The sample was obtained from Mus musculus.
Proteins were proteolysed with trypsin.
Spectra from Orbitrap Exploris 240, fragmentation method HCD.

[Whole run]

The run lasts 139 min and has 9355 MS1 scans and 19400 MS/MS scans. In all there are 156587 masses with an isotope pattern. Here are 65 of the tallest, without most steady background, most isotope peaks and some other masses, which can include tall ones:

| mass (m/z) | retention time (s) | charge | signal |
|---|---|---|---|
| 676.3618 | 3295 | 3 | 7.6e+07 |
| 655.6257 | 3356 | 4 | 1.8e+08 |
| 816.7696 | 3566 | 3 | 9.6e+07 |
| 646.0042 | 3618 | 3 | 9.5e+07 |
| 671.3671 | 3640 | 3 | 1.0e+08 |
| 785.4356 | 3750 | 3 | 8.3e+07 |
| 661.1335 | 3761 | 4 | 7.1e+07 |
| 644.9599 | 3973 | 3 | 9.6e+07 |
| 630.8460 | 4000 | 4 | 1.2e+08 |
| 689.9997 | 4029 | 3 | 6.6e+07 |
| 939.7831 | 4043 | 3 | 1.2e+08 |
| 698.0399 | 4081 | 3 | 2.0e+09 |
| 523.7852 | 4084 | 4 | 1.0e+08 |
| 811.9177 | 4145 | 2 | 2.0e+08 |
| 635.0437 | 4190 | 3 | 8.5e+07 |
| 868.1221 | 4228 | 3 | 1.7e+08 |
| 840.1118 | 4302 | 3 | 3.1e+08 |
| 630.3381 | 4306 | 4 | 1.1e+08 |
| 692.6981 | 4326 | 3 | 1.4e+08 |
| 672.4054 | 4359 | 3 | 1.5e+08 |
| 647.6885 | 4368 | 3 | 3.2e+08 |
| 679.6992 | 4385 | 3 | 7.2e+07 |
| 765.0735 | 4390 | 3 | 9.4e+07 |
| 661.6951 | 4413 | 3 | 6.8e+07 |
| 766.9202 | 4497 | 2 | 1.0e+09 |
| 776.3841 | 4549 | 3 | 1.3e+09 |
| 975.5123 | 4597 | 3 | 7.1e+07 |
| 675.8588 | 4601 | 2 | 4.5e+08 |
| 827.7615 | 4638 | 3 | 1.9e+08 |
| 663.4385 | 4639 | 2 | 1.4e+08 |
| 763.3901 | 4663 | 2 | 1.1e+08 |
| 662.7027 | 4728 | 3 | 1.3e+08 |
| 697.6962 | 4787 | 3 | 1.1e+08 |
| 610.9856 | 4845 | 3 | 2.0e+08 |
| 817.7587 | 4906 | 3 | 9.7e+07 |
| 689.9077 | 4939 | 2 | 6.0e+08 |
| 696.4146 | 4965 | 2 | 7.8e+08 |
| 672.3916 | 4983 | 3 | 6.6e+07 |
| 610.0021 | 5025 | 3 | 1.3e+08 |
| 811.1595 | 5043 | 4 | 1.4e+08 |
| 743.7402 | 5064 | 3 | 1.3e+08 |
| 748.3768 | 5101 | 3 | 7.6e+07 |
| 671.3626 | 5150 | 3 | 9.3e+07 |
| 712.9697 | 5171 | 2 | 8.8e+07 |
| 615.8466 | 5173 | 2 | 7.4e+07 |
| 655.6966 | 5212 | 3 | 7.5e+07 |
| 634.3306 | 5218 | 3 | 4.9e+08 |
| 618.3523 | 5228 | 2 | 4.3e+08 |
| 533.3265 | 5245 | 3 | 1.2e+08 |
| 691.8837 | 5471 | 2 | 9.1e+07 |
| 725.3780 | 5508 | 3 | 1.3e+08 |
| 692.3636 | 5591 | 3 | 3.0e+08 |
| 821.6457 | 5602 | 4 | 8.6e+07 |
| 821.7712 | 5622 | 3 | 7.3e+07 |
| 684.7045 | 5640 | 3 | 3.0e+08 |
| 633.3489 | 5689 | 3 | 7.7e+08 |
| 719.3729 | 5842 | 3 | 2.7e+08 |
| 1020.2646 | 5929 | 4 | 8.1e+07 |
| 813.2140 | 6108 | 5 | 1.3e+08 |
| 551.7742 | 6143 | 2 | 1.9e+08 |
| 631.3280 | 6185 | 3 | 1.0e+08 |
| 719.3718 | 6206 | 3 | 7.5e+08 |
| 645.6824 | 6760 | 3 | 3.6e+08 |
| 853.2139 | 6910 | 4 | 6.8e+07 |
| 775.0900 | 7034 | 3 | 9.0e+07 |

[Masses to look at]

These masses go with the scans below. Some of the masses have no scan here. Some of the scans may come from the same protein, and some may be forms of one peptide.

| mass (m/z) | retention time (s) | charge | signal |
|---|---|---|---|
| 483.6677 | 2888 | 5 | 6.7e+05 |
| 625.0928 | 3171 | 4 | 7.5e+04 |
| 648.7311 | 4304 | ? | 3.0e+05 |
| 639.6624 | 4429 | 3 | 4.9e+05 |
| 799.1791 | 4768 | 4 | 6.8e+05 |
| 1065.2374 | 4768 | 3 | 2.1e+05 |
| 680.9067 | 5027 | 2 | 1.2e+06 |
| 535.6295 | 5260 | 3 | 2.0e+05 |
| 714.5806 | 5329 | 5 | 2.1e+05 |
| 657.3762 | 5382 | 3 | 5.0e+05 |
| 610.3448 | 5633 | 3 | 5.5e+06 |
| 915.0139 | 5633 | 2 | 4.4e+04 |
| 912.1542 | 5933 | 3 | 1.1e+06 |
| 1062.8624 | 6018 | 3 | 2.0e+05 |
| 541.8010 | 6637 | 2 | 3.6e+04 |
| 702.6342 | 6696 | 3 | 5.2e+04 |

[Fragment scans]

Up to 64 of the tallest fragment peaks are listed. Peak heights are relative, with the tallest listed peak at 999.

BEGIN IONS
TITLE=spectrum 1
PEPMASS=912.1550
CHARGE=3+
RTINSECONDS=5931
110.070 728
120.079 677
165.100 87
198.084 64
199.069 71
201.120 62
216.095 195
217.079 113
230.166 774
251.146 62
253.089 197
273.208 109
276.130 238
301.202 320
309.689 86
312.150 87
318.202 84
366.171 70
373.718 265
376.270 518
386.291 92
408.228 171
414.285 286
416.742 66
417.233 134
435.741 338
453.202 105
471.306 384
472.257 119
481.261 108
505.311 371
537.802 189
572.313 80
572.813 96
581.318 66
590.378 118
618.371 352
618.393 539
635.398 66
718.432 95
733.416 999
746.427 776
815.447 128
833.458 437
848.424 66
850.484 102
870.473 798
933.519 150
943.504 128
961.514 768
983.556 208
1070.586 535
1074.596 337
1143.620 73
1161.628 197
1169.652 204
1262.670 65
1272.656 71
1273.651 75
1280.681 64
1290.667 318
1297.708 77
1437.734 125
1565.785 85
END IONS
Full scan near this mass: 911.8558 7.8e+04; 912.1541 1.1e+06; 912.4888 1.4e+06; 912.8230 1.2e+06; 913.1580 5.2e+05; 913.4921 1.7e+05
Best candidate: (tmt)-AIGFQSQLSEFQVSLHDLEK(tmt) (confident, 99%)
Assignments: imm. H (110.07) | imm. F (120.08) | internal QS-H2O (198.08) | internal SE-H2O (199.07) | internal LS (201.12) | internal QS (216.10) | internal SE (217.08) | tag ion (230.17) | internal LH (251.15) | internal HD (253.09) | a1+ (273.21) | internal FQ (276.13) | b1+ (301.20) | internal LHD (366.17) | y1+ (376.27) | a2+ (386.29) | b2+ (414.29) | y5++ (435.74) | internal SLHD (453.20) | b3+ (471.31) | y2+ (505.31) | a4+ (590.38) | b4+ (618.37) | y3+ (618.39) | a5+ (718.43) | y4+ (733.42) | b5+ (746.43) | b6-H2O+ (815.45) | b6+ (833.46) | y5+ (870.47) | a7+ (933.52) | b7-H2O+ (943.50) | b7+ (961.51) | y6+ (983.56) | y7+ (1070.59) | b8+ (1074.60) | b9-H2O+ (1143.62) | b9+ (1161.63) | y8+ (1169.65) | a10+ (1262.67) | b10-H2O+ (1272.66) | b10-NH3+ (1273.65) | y9-NH3+ (1280.68) | b10+ (1290.67) | y9+ (1297.71) | b11+ (1437.73) | b12+ (1565.79)

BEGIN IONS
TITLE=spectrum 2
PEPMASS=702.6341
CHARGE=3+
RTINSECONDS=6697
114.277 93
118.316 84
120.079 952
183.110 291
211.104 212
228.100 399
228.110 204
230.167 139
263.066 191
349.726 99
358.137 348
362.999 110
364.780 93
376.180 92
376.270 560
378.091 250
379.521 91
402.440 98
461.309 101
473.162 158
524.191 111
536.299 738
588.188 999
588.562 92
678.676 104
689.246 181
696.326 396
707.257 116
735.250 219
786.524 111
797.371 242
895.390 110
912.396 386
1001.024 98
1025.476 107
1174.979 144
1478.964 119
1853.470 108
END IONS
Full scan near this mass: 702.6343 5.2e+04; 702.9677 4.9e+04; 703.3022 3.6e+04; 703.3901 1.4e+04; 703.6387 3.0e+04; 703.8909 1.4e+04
Best candidate: unidentified

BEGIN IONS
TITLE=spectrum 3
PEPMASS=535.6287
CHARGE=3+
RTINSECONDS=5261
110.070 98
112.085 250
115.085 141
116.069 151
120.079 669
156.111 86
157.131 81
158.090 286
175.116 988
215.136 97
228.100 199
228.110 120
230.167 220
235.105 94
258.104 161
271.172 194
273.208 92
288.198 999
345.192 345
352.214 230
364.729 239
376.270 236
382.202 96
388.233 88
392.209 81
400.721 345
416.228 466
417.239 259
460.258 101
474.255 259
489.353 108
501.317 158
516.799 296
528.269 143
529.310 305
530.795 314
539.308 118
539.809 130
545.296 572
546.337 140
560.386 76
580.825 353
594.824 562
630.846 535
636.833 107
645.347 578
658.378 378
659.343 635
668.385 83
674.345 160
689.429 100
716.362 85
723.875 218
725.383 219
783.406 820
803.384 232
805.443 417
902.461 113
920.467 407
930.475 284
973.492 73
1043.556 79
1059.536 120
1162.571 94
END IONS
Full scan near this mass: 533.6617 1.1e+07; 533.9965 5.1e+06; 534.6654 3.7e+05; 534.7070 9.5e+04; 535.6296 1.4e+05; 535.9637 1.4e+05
Best candidate: (tmt)-DALRDFLQELR (confident, 99%)
Assignments: imm. R-NH3 (112.09) | imm. F (120.08) | y1-NH3+ (158.09) | y1+ (175.12) | tag ion (230.17) | internal QE (258.10) | y2-NH3+ (271.17) | y2+ (288.20) | b1+ (345.19) | a2+ (388.23) | b5-NH3++ (392.21) | b5++ (400.72) | b2+ (416.23) | y3+ (417.24) | b6++ (474.26) | a3+ (501.32) | y4-NH3+ (528.27) | b3+ (529.31) | b7++ (530.80) | y4+ (545.30) | b8++ (594.82) | y10++ (630.85) | y5+ (658.38) | b9++ (659.34) | b4-NH3+ (668.39) | b5-NH3+ (783.41) | y6+ (805.44) | y7-H2O+ (902.46) | y7+ (920.47) | b6-NH3+ (930.48) | b7-NH3+ (1043.56) | y8-NH3+ (1059.54)

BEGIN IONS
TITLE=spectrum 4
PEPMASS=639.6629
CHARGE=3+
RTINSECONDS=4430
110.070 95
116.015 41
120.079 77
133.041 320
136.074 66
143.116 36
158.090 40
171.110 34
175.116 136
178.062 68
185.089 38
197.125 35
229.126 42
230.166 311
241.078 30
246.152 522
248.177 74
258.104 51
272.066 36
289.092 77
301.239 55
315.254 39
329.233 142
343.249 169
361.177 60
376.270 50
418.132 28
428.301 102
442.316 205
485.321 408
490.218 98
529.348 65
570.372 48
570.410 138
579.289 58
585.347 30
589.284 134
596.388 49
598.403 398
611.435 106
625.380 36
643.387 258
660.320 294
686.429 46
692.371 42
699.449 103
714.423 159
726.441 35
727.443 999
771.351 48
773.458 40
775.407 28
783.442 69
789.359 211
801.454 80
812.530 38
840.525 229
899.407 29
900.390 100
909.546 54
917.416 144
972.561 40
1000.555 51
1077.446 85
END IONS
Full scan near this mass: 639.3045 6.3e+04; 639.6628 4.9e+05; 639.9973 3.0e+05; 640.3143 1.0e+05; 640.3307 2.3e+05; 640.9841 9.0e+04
Best candidate: (tmt)-VVGIELC(cam)QEAVEDAR (confident, 99%)
Assignments: imm. C(cam) (133.04) | internal GI-CO (143.12) | y1-NH3+ (158.09) | internal GI (171.11) | y1+ (175.12) | y2-NH3+ (229.13) | tag ion (230.17) | y2+ (246.15) | internal QE (258.10) | internal C(cam)Q (289.09) | a1+ (301.24) | b1+ (329.23) | y3+ (361.18) | internal C(cam)QE (418.13) | b2+ (428.30) | b3+ (485.32) | y4+ (490.22) | a4+ (570.41) | y5+ (589.28) | b4+ (598.40) | y6+ (660.32) | a5+ (699.45) | b5+ (727.44) | y7-H2O+ (771.35) | y7+ (789.36) | a6+ (812.53) | b6+ (840.53) | y8-H2O+ (899.41) | y8-NH3+ (900.39) | y8+ (917.42) | a7+ (972.56) | b7+ (1000.56) | y9+ (1077.45)

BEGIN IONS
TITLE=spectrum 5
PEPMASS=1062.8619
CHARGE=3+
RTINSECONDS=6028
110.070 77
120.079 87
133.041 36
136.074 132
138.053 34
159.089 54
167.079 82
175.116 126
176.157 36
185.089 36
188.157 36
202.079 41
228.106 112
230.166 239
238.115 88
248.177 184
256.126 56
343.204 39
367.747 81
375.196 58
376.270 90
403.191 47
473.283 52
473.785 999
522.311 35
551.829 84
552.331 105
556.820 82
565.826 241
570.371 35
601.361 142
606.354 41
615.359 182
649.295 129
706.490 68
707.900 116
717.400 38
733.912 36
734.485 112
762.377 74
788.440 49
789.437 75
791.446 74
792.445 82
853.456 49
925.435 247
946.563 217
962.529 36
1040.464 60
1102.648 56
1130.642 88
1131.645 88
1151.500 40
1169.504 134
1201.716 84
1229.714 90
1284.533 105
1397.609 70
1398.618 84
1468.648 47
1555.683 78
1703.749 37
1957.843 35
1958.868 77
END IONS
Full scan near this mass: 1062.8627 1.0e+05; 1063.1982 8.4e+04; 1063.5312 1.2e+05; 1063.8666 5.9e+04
Best candidate: (tmt)-FK(tmt)PDPSVPSAFSALN(deam)EDYIGSGWSR (confident, 99%)
Assignments: imm. F (120.08) | imm. Y (136.07) | imm. W (159.09) | internal PS-H2O (167.08) | y1+ (175.12) | internal PS (185.09) | internal GSG (202.08) | tag ion (230.17) | internal PSA-H2O (238.12) | internal PSA (256.13) | b2++ (367.75) | internal PSAF (403.19) | b4++ (473.79) | b5++ (522.31) | b6-H2O++ (556.82) | b6++ (565.83) | b7-H2O++ (606.35) | b7++ (615.36) | y6+ (649.30) | a2+ (706.49) | b10-H2O++ (733.91) | b2+ (734.49) | y7+ (762.38) | y8+ (925.44) | b4+ (946.56) | y9+ (1040.46) | a6+ (1102.65) | b6+ (1130.64) | b6+ M+1 (1131.65) | y10-H2O+ (1151.50) | y10+ (1169.50) | a7+ (1201.72) | b7+ (1229.71) | y11+ (1284.53) | y12+ (1397.61) | y12+ M+1 (1398.62) | y13+ (1468.65) | y14+ (1555.68)

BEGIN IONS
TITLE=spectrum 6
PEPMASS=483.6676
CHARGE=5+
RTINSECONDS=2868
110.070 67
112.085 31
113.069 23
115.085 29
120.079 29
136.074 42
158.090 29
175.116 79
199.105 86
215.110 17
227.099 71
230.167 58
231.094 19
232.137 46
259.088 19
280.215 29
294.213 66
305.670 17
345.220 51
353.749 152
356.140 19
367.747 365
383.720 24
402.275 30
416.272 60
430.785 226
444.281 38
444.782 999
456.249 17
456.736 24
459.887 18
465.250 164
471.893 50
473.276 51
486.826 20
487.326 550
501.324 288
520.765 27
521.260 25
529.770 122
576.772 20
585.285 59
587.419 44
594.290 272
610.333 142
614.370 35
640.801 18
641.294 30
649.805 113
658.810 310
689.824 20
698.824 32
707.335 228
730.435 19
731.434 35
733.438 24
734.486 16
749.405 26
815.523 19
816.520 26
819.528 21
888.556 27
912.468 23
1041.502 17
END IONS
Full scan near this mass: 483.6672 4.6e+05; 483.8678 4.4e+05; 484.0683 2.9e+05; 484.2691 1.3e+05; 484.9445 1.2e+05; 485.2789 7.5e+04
Best candidate: (tmt)-K(tmt)FPGLPEEEYRHQLGR (confident, 99%)
Assignments: imm. H (110.07) | imm. R-NH3 (112.09) | imm. F (120.08) | imm. Y (136.07) | y1-NH3+ (158.09) | y1+ (175.12) | internal PE-CO (199.11) | y2-NH3+ (215.11) | internal PE (227.10) | tag ion (230.17) | internal EE-CO (231.09) | y2+ (232.14) | internal EE (259.09) | b1++ (294.21) | y5++ (305.67) | y3+ (345.22) | internal PEE (356.14) | b2++ (367.75) | y6++ (383.72) | b3++ (416.27) | b4++ (444.78) | y4-NH3+ (456.25) | y7-NH3++ (456.74) | y7++ (465.25) | y11+++ (471.89) | y4+ (473.28) | b5++ (501.32) | y8-H2O++ (520.77) | y8-NH3++ (521.26) | y8++ (529.77) | y9-H2O++ (585.29) | b1+ (587.42) | y9++ (594.29) | y5+ (610.33) | b7++ (614.37) | y10-H2O++ (649.81) | y10++ (658.81) | y11-NH3++ (698.82) | y11++ (707.34) | b2+ (734.49) | y6-NH3+ (749.41) | b4+ (888.56) | y7-NH3+ (912.47) | y8-NH3+ (1041.50)

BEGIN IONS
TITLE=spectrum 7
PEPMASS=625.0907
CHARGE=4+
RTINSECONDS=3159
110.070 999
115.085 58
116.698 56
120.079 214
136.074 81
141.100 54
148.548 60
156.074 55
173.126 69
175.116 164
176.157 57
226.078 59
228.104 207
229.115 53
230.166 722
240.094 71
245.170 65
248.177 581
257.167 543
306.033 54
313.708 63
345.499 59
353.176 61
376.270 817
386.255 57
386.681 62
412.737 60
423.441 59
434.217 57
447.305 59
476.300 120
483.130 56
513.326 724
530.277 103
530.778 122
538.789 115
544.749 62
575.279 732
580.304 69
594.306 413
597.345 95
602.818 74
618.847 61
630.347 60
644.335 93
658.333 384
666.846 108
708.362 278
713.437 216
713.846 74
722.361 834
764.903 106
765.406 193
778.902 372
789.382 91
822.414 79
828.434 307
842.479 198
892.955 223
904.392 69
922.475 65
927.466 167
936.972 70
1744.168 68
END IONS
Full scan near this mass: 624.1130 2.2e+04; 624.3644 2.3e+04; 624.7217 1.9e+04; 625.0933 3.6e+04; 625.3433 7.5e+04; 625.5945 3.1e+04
Best candidate: (tmt)-ETDIRSQQQQLVESLHK(tmt) (confident, 99%)
Assignments: imm. H (110.07) | internal DI (229.12) | tag ion (230.17) | y2++ (257.17) | y3++ (313.71) | y1+ (376.27) | y5-H2O++ (412.74) | y2+ (513.33) | b7++ (530.28) | b7++ M+1 (530.78) | b3+ (575.28) | b8++ (594.31) | b9++ (658.33) | y4+ (713.44) | b10-NH3++ (713.85) | b10++ (722.36) | b11++ (778.90) | b12++ (828.43) | y5+ (842.48) | b13++ (892.96) | b14-H2O++ (927.47)

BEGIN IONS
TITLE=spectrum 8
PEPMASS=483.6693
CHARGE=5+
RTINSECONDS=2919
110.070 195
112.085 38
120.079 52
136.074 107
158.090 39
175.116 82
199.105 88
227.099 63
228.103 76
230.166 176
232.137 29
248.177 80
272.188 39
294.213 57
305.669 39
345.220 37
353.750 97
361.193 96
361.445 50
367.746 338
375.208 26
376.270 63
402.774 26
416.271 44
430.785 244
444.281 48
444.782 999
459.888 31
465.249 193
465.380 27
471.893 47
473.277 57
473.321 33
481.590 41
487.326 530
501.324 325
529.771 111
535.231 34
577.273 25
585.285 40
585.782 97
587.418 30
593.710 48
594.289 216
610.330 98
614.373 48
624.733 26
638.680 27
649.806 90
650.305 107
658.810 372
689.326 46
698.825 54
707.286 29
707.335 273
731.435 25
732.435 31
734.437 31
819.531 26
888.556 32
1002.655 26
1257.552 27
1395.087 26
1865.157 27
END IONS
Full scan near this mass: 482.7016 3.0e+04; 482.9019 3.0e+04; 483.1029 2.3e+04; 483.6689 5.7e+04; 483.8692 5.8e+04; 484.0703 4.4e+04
The same precursor as scan 6. Shared peaks include scan 6's y5+, y5++, y7++, y8++, y9++, y10++, y11++ and y11+++.
Best candidate: (tmt)-K(tmt)FPGLPEEEYRHQLGR (probable, 90%)
Assignments: imm. H (110.07) | imm. R-NH3 (112.09) | imm. F (120.08) | imm. Y (136.07) | y1-NH3+ (158.09) | y1+ (175.12) | internal PE-CO (199.11) | internal PE (227.10) | tag ion (230.17) | y2+ (232.14) | b1++ (294.21) | y5++ (305.67) | y3+ (345.22) | b2++ (367.75) | y6-NH3++ (375.21) | b3++ (416.27) | b4++ (444.78) | y7++ (465.25) | y11+++ (471.89) | y4+ (473.28) | b5++ (501.32) | y8++ (529.77) | y9-H2O++ (585.29) | y9-NH3++ (585.78) | b1+ (587.42) | y9++ (594.29) | y5+ (610.33) | b7++ (614.37) | y10-H2O++ (649.81) | y10-H2O++ M+1 (650.31) | y10++ (658.81) | y11-NH3++ (698.83) | y11++ (707.34) | b4+ (888.56)

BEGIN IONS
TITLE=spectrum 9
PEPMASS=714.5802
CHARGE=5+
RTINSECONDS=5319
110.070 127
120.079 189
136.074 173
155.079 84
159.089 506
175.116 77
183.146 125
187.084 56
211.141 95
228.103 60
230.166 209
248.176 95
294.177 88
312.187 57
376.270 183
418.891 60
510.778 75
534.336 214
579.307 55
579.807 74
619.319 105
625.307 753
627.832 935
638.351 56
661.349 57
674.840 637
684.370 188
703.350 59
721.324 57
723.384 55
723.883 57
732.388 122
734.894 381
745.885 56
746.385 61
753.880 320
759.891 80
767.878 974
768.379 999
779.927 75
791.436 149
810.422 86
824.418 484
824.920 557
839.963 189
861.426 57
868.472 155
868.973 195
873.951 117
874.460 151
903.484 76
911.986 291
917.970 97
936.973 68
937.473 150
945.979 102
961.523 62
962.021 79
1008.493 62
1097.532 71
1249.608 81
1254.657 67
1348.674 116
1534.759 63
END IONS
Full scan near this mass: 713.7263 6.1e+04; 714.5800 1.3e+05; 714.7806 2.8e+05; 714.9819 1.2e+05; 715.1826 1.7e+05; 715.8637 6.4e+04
Best candidate: (tmt)-ELTERFEDVWIVSGPLTLPHTRNDGTK(tmt) (confident, 99%)
Assignments: imm. H (110.07) | imm. F (120.08) | internal GP (155.08) | imm. W (159.09) | internal PL-CO (183.15) | internal PL (211.14) | tag ion (230.17) | internal PLT-H2O (294.18) | internal PLT (312.19) | y1+ (376.27) | y9+++ (418.89) | y7++ (510.78) | y3+ (534.34) | y8++ (579.31) | y8++ M+1 (579.81) | y9-NH3++ (619.32) | b8++ (625.31) | y9++ (627.83) | b9++ (674.84) | y10++ (684.37) | internal PHTRND (721.32) | y11++ (734.89) | b10++ (767.88) | b10++ M+1 (768.38) | y12++ (791.44) | b11++ (824.42) | b11++ M+1 (824.92) | y13++ (839.96) | y14++ (868.47) | y14++ M+1 (868.97) | b12++ (873.95) | b12++ M+1 (874.46) | y15++ (911.99) | b14-H2O++ (936.97) | b14-NH3++ (937.47) | b14++ (945.98) | y16++ (961.52) | y16++ M+1 (962.02) | b8+ (1249.61) | y9+ (1254.66) | b9+ (1348.67) | b10+ (1534.76)

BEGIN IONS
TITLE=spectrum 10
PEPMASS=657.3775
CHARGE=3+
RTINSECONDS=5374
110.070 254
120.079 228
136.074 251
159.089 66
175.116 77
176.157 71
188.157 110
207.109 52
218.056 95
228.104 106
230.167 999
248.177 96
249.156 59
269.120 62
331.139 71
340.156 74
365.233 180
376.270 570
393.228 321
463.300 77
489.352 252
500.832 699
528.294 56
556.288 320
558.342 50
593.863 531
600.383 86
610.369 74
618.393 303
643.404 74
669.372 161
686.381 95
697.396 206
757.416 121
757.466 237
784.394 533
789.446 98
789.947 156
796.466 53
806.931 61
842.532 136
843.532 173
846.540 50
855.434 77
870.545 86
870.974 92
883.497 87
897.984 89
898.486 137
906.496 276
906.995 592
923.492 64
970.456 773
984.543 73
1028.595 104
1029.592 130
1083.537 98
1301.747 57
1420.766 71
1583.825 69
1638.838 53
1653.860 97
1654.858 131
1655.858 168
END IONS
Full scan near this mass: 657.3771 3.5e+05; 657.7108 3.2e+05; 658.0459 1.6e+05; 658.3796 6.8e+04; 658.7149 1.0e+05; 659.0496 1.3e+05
Best candidate: (tmt)-YYIDADLLREIK(tmt) (confident, 99%)
Assignments: imm. Y (136.07) | tag ion (230.17) | a1+ (365.23) | y1+ (376.27) | b1+ (393.23) | y2+ (489.35) | y6++ (500.83) | a2+ (528.29) | b2+ (556.29) | y7++ (558.34) | y8++ (593.86) | y3-H2O+ (600.38) | y3+ (618.39) | b3+ (669.37) | y4-NH3+ (757.47) | b4+ (784.39) | y11++ (789.45) | y11++ M+1 (789.95) | b5+ (855.43) | y5-NH3+ (870.55) | b6+ (970.46) | b7+ (1083.54) | y9+ (1301.75)

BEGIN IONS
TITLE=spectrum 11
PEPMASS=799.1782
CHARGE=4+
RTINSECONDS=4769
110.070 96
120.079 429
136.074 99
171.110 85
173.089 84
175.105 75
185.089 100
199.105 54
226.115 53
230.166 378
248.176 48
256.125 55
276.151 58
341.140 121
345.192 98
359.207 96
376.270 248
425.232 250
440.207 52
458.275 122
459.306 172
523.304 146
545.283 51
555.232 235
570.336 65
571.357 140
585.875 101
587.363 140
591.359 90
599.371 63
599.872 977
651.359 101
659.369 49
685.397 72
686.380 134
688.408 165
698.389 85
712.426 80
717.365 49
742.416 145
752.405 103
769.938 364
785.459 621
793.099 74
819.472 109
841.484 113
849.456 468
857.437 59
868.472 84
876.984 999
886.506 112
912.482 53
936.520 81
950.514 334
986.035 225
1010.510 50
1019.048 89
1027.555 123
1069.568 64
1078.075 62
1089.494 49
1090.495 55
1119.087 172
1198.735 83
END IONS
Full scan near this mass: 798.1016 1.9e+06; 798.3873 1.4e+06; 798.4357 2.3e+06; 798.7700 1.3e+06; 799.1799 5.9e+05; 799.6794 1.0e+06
Best candidate: (tmt)-DLLNGVK(tmt)PQDVDFATTATPTQM(ox)K(tmt) (confident, 99%)
Assignments: imm. F (120.08) | internal TP-CO (171.11) | internal AT (173.09) | internal TP (199.11) | internal PQ (226.12) | tag ion (230.17) | internal PQD (341.14) | b1+ (345.19) | y1+ (376.27) | y5++ (425.23) | internal PQDV (440.21) | b2+ (458.28) | y2-CH4SO+ (459.31) | y2+ (523.30) | internal PQDVD (555.23) | b3+ (571.36) | y3-CH4SO+ (587.36) | b7-NH3++ (591.36) | b7++ (599.87) | y3+ (651.36) | b4+ (685.40) | y4-CH4SO+ (688.41) | internal K(tmt)PQD (698.39) | b9++ (712.43) | b5+ (742.42) | y4+ (752.41) | b10++ (769.94) | y5-CH4SO+ (785.46) | b11++ (819.47) | b6+ (841.48) | y5+ (849.46) | b12-NH3++ (868.47) | b12++ (876.98) | y6-CH4SO+ (886.51) | b14++ (986.04) | b15-H2O++ (1027.56) | b16-H2O++ (1078.08) | b7+ (1198.74)

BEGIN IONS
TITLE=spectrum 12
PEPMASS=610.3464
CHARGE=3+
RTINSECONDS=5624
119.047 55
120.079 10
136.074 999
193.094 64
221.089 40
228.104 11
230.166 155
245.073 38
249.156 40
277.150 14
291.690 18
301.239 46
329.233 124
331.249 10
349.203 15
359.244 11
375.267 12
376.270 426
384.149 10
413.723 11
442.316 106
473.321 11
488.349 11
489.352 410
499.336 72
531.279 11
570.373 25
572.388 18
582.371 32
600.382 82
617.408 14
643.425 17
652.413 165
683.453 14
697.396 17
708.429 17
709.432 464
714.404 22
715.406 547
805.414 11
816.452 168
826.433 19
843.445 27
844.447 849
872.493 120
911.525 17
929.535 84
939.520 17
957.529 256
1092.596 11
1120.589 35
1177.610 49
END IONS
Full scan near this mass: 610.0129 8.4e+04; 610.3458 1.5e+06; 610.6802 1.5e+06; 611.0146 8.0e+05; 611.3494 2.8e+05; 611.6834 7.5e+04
Best candidate: (tmt)-VLGTDELYGYLK(tmt) (confident, 99%)
Assignments: imm. Y (136.07) | internal YG-CO (193.09) | internal YG (221.09) | tag ion (230.17) | internal DE (245.07) | internal LY-CO (249.16) | internal LY (277.15) | a1+ (301.24) | b1+ (329.23) | y1-NH3+ (359.24) | y1+ (376.27) | internal YGY (384.15) | b2+ (442.32) | y2+ (489.35) | b3+ (499.34) | a4+ (572.39) | b4-H2O+ (582.37) | b4+ (600.38) | y3+ (652.41) | b5-H2O+ (697.40) | y4+ (709.43) | b5+ (715.41) | a6+ (816.45) | b6-H2O+ (826.43) | b6+ (844.45) | y5+ (872.49) | a7+ (929.54) | b7-H2O+ (939.52) | b7+ (957.53) | a8+ (1092.60) | b8+ (1120.59) | b9+ (1177.61)

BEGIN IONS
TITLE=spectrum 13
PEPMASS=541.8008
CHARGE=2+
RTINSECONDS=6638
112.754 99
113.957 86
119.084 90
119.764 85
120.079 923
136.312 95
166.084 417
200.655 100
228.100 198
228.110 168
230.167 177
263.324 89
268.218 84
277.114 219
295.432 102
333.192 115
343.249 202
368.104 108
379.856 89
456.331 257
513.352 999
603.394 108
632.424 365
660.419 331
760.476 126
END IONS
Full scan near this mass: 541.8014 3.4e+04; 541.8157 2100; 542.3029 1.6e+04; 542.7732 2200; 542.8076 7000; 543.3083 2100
Best candidate: (tmt)-LLGFQEF (probable, 95%)
Assignments: imm. F (120.08) | y1+ (166.08) | tag ion (230.17) | y2-H2O+ (277.11) | b1+ (343.25) | b2+ (456.33) | b3+ (513.35) | a4+ (632.42) | b4+ (660.42)

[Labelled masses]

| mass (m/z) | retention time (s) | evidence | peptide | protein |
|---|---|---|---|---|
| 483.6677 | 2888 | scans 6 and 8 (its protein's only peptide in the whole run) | (tmt)-K(tmt)FPGLPEEEYRHQLGR | Abcf3 (rests on one peptide) |
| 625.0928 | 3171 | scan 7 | (tmt)-ETDIRSQQQQLVESLHK(tmt) | Nup54 |
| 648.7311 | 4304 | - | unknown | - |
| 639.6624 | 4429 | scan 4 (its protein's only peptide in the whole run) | (tmt)-VVGIELC(cam)QEAVEDAR | Trmt2a (rests on one peptide) |
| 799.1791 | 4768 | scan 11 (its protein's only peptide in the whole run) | (tmt)-DLLNGVK(tmt)PQDVDFATTATPTQM(ox)K(tmt) | Trnt1 (rests on one peptide) |
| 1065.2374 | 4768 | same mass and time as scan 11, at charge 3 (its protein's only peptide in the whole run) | (tmt)-DLLNGVK(tmt)PQDVDFATTATPTQM(ox)K(tmt) | Trnt1 (rests on one peptide) |
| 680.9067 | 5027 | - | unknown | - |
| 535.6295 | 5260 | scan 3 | (tmt)-DALRDFLQELR | Crocc |
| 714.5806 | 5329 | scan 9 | (tmt)-ELTERFEDVWIVSGPLTLPHTRNDGTK(tmt) | Exog |
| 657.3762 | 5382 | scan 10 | (tmt)-YYIDADLLREIK(tmt) | Nup54 |
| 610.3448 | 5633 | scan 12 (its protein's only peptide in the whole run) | (tmt)-VLGTDELYGYLK(tmt) | Csnk2a2 (rests on one peptide) |
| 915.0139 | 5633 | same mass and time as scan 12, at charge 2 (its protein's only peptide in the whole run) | (tmt)-VLGTDELYGYLK(tmt) | Csnk2a2 (rests on one peptide) |
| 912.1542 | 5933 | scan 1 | (tmt)-AIGFQSQLSEFQVSLHDLEK(tmt) | Exog |
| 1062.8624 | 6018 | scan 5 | (tmt)-FK(tmt)PDPSVPSAFSALN(deam)EDYIGSGWSR | Exog |
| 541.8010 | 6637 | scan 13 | (tmt)-LLGFQEF | Exog |
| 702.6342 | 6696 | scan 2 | unknown | - |

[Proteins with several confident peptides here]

- Scans 1, 5, 9 and 13: 4 peptides of Nuclease EXOG, mitochondrial (Exog, Q8C163). These scans cover residues 114-138, 184-210, 255-274 and 301-307 of its 368 residues.
- Scans 7 and 10: 2 peptides of Nuclear pore complex protein Nup54 (Nup54, Q8BTS4). These scans cover residues 202-218 and 456-467 of its 510 residues.